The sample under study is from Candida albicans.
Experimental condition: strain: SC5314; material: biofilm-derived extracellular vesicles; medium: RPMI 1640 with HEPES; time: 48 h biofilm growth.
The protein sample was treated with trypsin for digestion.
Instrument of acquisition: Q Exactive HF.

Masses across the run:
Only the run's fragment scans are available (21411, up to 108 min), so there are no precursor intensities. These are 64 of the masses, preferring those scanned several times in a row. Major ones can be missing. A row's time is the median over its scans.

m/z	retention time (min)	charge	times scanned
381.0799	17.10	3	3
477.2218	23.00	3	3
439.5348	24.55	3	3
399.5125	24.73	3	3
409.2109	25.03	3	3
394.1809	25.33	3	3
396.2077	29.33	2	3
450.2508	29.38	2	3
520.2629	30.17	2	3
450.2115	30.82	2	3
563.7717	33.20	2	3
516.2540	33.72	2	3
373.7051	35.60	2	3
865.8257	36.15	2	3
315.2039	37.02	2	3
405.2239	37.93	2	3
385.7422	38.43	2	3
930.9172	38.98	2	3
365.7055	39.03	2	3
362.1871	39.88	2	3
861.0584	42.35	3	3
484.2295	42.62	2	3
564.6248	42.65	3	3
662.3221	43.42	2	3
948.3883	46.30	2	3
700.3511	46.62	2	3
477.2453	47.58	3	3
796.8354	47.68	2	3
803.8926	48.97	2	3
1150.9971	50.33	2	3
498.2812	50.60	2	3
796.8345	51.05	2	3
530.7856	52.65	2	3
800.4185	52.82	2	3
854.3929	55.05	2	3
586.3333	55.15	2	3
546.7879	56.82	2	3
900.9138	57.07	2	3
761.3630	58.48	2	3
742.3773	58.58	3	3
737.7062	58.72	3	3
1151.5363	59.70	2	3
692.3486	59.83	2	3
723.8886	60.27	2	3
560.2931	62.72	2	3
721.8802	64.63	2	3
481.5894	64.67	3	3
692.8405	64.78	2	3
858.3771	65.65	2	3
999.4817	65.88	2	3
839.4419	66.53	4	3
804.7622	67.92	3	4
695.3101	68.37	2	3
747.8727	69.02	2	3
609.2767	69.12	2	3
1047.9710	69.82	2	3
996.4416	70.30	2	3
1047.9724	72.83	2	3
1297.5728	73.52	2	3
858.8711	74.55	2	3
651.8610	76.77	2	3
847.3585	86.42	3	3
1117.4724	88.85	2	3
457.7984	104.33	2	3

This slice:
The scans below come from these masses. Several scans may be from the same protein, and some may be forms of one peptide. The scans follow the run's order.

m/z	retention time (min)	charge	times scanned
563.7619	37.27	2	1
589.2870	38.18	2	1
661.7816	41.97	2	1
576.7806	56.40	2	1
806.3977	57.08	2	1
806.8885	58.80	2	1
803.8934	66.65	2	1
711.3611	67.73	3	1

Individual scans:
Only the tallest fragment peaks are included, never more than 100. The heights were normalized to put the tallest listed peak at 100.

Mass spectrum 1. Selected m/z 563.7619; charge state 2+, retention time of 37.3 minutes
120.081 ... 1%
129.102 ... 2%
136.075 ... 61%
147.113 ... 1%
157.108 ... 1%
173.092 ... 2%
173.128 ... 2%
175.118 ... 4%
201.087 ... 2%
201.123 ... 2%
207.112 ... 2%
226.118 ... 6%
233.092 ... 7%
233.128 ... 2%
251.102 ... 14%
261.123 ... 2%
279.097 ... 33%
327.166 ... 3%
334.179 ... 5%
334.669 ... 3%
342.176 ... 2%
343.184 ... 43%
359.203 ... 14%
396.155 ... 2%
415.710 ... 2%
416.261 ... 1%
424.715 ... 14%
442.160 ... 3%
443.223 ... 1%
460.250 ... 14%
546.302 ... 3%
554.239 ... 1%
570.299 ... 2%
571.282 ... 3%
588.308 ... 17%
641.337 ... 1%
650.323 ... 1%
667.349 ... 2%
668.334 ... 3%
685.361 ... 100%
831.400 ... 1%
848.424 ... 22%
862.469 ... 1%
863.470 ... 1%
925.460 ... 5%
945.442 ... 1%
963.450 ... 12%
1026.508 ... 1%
Peptide: YDYPQTPSR
How sure: 99%
Ion assignments: 136.075: Y immonium, 157.108: y_1-H2O, 175.118: y_1, 226.118: internal-PQ, 233.128: internal-YP-CO, 251.102: a_2, 261.123: internal-YP, 279.097: b_2, 327.166: internal-PQT, 334.179: y_6-H2O++, 334.669: y_6-NH3++, 342.176: y_3-NH3, 343.184: y_6++, 359.203: y_3, 415.710: y_7-H2O++, 424.715: y_7++, 442.160: b_3, 443.223: y_4-NH3, 460.250: y_4, 570.299: y_5-H2O, 571.282: y_5-NH3, 588.308: y_5, 667.349: y_6-H2O, 668.334: y_6-NH3, 685.361: y_6, 831.400: y_7-NH3, 848.424: y_7, 945.442: y_8-H2O, 963.450: y_8

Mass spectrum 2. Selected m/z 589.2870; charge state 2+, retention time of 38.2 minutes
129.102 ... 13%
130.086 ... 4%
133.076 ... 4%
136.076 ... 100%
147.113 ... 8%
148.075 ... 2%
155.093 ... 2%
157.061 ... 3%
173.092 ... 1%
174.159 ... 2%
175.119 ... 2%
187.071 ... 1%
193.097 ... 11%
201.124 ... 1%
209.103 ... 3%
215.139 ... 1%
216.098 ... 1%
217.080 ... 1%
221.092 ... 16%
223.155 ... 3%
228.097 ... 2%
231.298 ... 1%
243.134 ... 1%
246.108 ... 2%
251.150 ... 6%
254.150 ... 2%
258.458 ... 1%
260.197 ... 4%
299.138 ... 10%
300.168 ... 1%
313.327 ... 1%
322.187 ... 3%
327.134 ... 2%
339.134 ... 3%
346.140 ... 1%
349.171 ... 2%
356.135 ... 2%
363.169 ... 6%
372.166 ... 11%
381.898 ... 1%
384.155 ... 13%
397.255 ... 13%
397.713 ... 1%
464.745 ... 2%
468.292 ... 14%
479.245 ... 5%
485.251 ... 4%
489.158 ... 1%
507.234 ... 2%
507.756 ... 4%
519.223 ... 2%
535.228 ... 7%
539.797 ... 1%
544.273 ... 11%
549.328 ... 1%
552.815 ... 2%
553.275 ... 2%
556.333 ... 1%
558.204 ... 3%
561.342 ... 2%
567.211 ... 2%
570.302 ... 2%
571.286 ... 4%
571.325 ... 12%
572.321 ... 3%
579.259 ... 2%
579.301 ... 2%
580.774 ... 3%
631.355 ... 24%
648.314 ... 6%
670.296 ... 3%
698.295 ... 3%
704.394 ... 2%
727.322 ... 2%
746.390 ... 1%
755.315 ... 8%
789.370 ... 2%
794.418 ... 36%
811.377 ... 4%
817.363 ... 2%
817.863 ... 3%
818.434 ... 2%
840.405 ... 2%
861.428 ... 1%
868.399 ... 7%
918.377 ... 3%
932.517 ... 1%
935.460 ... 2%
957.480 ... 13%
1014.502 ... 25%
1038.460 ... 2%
Peptide: YGYYYAHIK
How sure: 99%
Ion assignments: 129.102: y_1-H2O, 130.086: y_1-NH3, 136.076: Y immonium, 147.113: y_1, 193.097: a_2, 209.103: internal-AH, 221.092: b_2, 223.155: internal-HI-CO, 251.150: internal-HI, 260.197: y_2, 299.138: internal-YY-CO, 322.187: internal-AHI, 327.134: internal-YY, 372.166: internal-YAH, 384.155: b_3, 397.255: y_3, 397.713: y_6++, 468.292: y_4, 479.245: y_7++, 485.251: internal-YAHI, 507.234: b_8-H2O++, 507.756: y_8++, 535.228: internal-YYAH, 580.774: p-NH3++, 631.355: y_5, 794.418: y_6, 918.377: b_7, 957.480: y_7, 1014.502: y_8

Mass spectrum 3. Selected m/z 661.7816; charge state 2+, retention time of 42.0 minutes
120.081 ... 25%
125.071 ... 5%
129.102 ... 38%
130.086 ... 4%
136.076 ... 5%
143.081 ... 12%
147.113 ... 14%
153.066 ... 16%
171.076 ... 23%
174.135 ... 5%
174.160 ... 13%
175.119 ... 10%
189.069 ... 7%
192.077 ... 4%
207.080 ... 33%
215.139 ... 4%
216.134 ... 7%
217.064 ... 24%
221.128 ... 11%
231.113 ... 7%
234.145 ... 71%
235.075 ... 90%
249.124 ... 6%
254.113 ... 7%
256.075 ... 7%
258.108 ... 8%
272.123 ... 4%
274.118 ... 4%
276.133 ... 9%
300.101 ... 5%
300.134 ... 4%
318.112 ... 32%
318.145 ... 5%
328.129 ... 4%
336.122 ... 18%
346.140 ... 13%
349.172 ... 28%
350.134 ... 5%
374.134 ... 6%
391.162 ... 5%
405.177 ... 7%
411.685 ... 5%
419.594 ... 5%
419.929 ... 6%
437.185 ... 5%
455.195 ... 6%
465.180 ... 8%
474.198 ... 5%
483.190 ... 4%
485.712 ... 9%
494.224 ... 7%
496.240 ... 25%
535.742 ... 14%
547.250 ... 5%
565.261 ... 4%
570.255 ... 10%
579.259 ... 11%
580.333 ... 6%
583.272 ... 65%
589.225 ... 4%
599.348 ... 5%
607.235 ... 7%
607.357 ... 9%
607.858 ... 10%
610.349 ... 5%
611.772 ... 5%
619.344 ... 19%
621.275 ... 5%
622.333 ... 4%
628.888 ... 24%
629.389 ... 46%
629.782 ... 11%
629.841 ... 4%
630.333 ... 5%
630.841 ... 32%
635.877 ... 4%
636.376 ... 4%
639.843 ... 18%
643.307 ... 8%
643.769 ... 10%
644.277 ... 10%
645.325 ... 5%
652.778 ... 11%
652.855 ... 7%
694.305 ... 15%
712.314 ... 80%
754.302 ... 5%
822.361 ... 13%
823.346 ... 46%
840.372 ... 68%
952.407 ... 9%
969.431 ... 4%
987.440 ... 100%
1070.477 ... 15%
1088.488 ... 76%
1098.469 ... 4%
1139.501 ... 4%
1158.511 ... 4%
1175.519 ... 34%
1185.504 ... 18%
Peptide: M(+15.99)STFQESFDSK
How sure: 99%
Ion assignments: 120.081: F immonium, 129.102: y_1-H2O, 130.086: y_1-NH3, 147.113: y_1, 171.076: b_2-CH4SO, 207.080: a_2, 216.134: y_2-H2O, 217.064: b_2-H2O, 221.128: internal-TF-CO, 231.113: internal-TF-H2O, 234.145: y_2, 235.075: b_2, 249.124: internal-TF, 258.108: internal-QE, 272.123: b_3-CH4SO, 276.133: internal-FQ, 318.112: b_3-H2O, 336.122: b_3, 349.172: y_3, 350.134: internal-SFD, 405.177: internal-FQE, 411.685: y_7-H2O++, 455.195: a_4, 465.180: b_4-H2O, 483.190: b_4, 485.712: y_8-NH3++, 494.224: y_8++, 496.240: y_4, 535.742: y_9-H2O++, 547.250: b_5-CH4SO, 565.261: y_5-H2O, 579.259: y_10-H2O++, 583.272: y_5, 629.782: p-CH4SO++, 652.778: p-H2O++, 694.305: y_6-H2O, 712.314: y_6, 822.361: y_7-H2O, 823.346: y_7-NH3, 840.372: y_7, 969.431: y_8-H2O, 987.440: y_8, 1070.477: y_9-H2O, 1088.488: y_9, 1175.519: y_10

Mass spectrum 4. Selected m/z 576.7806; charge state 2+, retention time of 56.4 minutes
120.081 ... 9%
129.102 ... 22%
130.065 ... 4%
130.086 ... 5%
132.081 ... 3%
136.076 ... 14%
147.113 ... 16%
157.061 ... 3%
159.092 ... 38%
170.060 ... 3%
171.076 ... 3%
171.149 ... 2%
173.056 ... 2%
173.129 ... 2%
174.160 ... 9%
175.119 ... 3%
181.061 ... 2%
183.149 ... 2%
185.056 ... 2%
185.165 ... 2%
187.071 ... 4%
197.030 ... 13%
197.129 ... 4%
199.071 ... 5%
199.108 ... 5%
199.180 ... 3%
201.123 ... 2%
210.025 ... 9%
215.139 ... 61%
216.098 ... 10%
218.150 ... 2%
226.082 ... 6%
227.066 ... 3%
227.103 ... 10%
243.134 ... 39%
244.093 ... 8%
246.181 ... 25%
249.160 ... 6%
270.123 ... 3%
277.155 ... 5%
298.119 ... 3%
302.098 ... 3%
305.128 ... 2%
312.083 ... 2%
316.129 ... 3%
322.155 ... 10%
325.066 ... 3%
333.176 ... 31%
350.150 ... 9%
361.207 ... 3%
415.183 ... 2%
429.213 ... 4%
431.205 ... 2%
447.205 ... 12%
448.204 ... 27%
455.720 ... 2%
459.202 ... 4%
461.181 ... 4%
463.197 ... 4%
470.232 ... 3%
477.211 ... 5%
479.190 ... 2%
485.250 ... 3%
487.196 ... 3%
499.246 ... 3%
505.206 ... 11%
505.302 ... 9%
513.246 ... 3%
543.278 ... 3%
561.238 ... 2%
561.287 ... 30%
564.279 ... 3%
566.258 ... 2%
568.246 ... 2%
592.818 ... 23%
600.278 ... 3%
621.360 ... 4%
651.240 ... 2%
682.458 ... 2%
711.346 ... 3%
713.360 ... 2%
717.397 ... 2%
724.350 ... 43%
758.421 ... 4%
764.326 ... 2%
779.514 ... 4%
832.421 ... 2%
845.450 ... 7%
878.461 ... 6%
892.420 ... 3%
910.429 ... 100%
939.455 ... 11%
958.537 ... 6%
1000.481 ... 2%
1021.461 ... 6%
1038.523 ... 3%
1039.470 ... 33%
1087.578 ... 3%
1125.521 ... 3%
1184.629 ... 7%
Peptide: IEWYIDGEK
How sure: 98%
Ion assignments: 129.102: y_1-H2O, 130.086: y_1-NH3, 136.076: Y immonium, 147.113: y_1, 159.092: W immonium, 173.056: internal-DG, 187.071: internal-GE, 215.139: a_2, 243.134: b_2, 249.160: internal-YI-CO, 277.155: internal-YI, 298.119: internal-EW-H2O, 302.098: internal-DGE, 316.129: internal-EW, 322.155: internal-WY-CO, 333.176: y_3, 350.150: internal-WY, 415.183: internal-IDGE, 429.213: b_3, 447.205: y_7-NH3++, 448.204: y_4, 455.720: y_7++, 461.181: internal-EWY-H2O, 479.190: internal-EWY, 543.278: y_5-H2O, 561.287: y_5, 724.350: y_6, 892.420: y_7-H2O, 910.429: y_7, 1021.461: y_8-H2O, 1039.470: y_8

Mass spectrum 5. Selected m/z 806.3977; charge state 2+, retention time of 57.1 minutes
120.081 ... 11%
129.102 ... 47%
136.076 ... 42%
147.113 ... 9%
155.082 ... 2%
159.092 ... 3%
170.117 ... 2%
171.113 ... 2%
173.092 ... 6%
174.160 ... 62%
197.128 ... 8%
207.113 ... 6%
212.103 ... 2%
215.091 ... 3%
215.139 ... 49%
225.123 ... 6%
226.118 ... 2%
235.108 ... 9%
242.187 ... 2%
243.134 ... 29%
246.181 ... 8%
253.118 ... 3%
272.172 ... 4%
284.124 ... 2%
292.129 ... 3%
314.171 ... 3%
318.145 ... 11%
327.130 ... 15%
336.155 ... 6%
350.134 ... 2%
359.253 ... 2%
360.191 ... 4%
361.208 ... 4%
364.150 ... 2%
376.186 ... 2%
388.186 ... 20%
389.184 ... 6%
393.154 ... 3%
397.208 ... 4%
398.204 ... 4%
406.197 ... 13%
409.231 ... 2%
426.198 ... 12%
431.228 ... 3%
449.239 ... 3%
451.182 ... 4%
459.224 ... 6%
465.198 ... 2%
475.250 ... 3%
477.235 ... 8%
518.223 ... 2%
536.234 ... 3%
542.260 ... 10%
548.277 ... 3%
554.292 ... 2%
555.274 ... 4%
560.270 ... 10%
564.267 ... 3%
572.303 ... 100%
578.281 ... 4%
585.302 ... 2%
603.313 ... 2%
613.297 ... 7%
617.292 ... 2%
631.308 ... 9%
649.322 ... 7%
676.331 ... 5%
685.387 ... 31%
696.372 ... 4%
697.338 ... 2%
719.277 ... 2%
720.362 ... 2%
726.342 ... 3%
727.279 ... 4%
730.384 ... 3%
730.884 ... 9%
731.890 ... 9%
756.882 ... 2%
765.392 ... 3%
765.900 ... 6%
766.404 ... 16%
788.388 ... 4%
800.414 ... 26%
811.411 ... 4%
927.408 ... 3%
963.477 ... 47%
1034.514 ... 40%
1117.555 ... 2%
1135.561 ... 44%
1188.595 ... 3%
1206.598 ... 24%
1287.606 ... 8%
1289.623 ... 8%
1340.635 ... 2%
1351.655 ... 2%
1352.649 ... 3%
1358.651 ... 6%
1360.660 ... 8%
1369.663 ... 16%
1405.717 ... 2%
Peptide: EIYATAYDIPNDVK
How sure: 99%
Ion assignments: 129.102: y_1-H2O, 136.076: Y immonium, 147.113: y_1, 155.082: internal-AT-H2O, 173.092: internal-AT, 207.113: internal-YA-CO, 212.103: internal-PN, 215.139: a_2, 225.123: b_2-H2O, 235.108: internal-YA, 243.134: b_2, 246.181: y_2, 318.145: internal-YAT-H2O, 327.130: internal-PND, 336.155: internal-YAT, 350.134: internal-AYD, 361.208: y_3, 388.186: b_3-H2O, 406.197: b_3, 426.198: internal-PNDV, 449.239: a_4, 451.182: internal-TAYD, 459.224: b_4-H2O, 475.250: y_4, 477.235: b_4, 554.292: y_5-H2O, 555.274: y_5-NH3, 560.270: b_5-H2O, 572.303: y_5, 578.281: b_5, 631.308: b_6-H2O, 649.322: b_6, 676.331: y_12-H2O++, 685.387: y_6, 800.414: y_7, 927.408: b_8, 963.477: y_8, 1034.514: y_9, 1117.555: y_10-H2O, 1135.561: y_10, 1188.595: y_11-H2O, 1206.598: y_11, 1351.655: y_12-H2O, 1352.649: y_12-H2O isotope, 1369.663: y_12

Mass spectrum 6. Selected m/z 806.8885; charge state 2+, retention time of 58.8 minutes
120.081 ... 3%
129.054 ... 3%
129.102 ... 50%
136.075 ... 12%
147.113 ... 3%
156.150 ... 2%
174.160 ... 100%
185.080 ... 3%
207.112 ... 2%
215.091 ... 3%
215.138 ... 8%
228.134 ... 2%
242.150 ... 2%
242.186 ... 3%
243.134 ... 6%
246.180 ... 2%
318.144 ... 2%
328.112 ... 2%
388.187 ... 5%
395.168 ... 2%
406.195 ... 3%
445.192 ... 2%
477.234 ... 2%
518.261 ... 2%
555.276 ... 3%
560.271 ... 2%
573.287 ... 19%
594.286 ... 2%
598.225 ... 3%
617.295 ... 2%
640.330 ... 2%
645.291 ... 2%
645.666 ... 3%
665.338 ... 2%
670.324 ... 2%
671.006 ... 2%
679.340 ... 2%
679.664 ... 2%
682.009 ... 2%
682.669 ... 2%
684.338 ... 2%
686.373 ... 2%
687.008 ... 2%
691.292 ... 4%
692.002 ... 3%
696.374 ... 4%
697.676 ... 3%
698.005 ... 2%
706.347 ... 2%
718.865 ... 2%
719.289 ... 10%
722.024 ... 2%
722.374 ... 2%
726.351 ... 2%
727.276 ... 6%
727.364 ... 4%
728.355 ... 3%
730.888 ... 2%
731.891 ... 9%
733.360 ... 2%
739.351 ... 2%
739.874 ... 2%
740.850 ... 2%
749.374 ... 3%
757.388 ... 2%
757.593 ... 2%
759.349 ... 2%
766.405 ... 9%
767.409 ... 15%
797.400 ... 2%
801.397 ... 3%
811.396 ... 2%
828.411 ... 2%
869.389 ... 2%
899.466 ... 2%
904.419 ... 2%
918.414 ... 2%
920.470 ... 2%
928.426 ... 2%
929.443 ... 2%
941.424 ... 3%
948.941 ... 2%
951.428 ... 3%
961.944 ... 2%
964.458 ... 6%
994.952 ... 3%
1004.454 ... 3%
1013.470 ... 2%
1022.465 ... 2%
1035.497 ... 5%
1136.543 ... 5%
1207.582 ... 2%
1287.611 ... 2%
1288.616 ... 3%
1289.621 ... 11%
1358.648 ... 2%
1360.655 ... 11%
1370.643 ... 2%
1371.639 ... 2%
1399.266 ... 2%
Compared with scan 5, the neutral mass is about 0.98 Da heavier. Recurring here: that scan's b_2, b_3, b_4, y_1 and y_2. Moved by the same mass: scan 5's y_5 to 573.287, y_6 to 686.373, y_7 to 801.397, y_8 to 964.458, y_9 to 1035.497.
Peptide: EIYATAYDIPN(+0.98)DVK
How sure: 95%
Ion assignments: 129.102: y_1-H2O, 136.075: Y immonium, 147.113: y_1, 215.138: a_2, 243.134: b_2, 246.180: y_2, 328.112: internal-PN(+0.98)D, 388.187: b_3-H2O, 406.195: b_3, 477.234: b_4, 555.276: y_5-H2O, 560.271: b_5-H2O, 573.287: y_5, 686.373: y_6, 733.360: y_13-H2O++, 801.397: y_7, 964.458: y_8, 1035.497: y_9, 1136.543: y_10, 1207.582: y_11, 1370.643: y_12, 1371.639: y_12 isotope

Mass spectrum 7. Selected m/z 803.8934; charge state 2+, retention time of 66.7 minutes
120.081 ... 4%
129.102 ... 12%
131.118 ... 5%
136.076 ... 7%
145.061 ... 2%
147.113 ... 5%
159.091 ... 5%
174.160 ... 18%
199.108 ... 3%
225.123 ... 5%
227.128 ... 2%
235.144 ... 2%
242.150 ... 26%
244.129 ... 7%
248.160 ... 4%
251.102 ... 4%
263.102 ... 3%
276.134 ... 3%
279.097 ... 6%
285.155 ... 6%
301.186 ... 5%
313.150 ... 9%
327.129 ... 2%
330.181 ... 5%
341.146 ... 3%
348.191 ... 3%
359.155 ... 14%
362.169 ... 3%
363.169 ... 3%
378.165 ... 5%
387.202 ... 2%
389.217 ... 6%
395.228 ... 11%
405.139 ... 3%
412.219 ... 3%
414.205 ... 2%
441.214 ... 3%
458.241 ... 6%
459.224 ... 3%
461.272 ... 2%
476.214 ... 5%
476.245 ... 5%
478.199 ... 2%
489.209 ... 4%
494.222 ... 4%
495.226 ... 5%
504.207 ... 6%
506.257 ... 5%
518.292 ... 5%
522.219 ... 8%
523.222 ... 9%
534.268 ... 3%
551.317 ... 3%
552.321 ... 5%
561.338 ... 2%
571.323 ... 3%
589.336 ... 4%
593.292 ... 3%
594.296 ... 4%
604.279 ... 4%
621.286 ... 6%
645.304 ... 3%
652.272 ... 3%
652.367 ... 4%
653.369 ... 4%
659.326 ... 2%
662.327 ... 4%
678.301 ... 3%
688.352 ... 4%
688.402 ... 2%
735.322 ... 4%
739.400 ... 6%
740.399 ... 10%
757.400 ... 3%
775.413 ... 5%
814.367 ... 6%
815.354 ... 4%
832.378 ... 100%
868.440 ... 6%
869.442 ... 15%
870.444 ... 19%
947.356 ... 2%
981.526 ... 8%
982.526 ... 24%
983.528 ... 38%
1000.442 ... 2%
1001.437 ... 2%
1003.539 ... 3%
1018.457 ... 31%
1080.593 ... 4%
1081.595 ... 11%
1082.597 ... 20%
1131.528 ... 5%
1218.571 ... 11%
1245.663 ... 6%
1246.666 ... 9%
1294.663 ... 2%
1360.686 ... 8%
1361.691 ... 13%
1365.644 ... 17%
Peptide: IQFSLWPGGDSSNAK
How sure: 99%
Ion assignments: 120.081: F immonium, 129.102: y_1-H2O, 147.113: y_1, 159.091: W immonium, 225.123: b_2-NH3, 242.150: b_2, 327.129: internal-PGGD, 330.181: internal-FSL-H2O, 348.191: internal-FSL, 363.169: internal-QFS, 387.202: internal-SLW, 389.217: b_3, 458.241: b_4-H2O, 459.224: b_4-NH3, 476.245: b_4, 506.257: y_5, 534.268: internal-FSLW, 561.338: a_5, 571.323: b_5-H2O, 589.336: b_5, 621.286: y_6, 678.301: y_7, 735.322: y_8, 757.400: b_6-H2O, 775.413: b_6, 814.367: y_9-H2O, 815.354: y_9-NH3, 832.378: y_9, 1000.442: y_10-H2O, 1001.437: y_10-NH3, 1018.457: y_10, 1131.528: y_11, 1218.571: y_12, 1365.644: y_13

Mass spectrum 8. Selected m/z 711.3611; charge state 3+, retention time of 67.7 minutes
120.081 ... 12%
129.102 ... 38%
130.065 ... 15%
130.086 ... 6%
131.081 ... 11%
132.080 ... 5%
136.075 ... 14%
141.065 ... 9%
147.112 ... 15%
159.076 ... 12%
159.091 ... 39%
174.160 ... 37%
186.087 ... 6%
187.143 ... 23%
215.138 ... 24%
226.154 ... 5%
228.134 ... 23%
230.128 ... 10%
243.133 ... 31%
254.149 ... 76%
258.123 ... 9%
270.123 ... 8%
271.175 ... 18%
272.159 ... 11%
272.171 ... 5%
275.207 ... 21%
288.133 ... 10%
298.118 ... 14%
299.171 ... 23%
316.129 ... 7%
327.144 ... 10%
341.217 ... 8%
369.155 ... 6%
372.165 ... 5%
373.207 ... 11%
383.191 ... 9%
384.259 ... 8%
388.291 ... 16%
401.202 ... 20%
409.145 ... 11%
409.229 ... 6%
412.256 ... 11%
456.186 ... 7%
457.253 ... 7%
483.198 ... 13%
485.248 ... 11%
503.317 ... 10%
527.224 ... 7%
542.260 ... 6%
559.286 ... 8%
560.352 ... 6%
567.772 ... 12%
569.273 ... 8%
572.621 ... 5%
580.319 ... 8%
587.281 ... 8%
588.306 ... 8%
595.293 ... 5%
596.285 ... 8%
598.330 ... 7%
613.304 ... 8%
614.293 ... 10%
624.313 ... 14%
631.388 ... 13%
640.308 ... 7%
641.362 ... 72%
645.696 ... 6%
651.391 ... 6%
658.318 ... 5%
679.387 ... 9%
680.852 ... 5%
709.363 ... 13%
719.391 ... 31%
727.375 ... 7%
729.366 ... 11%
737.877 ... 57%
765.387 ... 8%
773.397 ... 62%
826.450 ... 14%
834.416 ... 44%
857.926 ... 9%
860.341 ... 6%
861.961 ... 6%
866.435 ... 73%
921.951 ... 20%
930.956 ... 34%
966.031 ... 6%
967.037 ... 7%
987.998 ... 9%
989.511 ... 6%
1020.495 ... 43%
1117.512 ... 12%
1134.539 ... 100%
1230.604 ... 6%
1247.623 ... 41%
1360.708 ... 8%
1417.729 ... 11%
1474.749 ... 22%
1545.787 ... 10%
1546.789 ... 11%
Peptide: GTIEWAGGLINWDSEDIKK
How sure: 99%
Ion assignments: 129.102: y_1-H2O, 130.086: y_1-NH3, 131.081: a_2, 141.065: b_2-H2O, 147.112: y_1, 159.076: b_2, 159.091: W immonium, 186.087: internal-AGG, 187.143: internal-TI-CO, 215.138: internal-TI, 228.134: internal-IN, 230.128: internal-WA-CO, 243.133: internal-IE, 254.149: b_3-H2O, 258.123: internal-WA, 272.159: b_3, 275.207: y_2, 288.133: internal-EW-CO, 298.118: internal-EW-H2O, 299.171: internal-AGGL, 316.129: internal-EW, 341.217: internal-LIN, 372.165: internal-WAGG, 373.207: a_4, 383.191: b_4-H2O, 388.291: y_3, 401.202: b_4, 503.317: y_4, 559.286: a_5, 567.772: y_9++, 569.273: b_5-H2O, 587.281: b_5, 624.313: y_10++, 640.308: b_6-H2O, 658.318: b_6, 680.852: y_11++, 709.363: y_12++, 719.391: y_6, 729.366: y_13-NH3++, 737.877: y_13++, 773.397: y_14++, 834.416: y_7, 857.926: y_15-NH3++, 866.435: y_15++, 921.951: y_16-H2O++, 930.956: y_16++, 1020.495: y_8, 1117.512: y_9-NH3, 1134.539: y_9, 1230.604: y_10-NH3, 1247.623: y_10, 1360.708: y_11, 1417.729: y_12, 1474.749: y_13, 1545.787: y_14, 1546.789: y_14 isotope

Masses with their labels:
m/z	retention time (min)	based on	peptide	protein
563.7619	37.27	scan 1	YDYPQTPSR	UTR2
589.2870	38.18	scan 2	YGYYYAHIK	UTR2
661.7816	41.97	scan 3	M(+15.99)STFQESFDSK	UTR2
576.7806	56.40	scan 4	IEWYIDGEK	UTR2
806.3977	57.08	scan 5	EIYATAYDIPNDVK	UTR2
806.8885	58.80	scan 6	EIYATAYDIPN(+0.98)DVK	UTR2
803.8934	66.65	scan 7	IQFSLWPGGDSSNAK	UTR2
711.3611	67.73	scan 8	GTIEWAGGLINWDSEDIKK	UTR2

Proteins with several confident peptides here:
- Scans 1, 2, 3, 4, 5, 6, 7 and 8: 7 peptides of Crh-like protein UTR2 (UTR2, Q5AJC0). These scans cover residues 75-85, 220-228 and 245-310 of its 470 residues.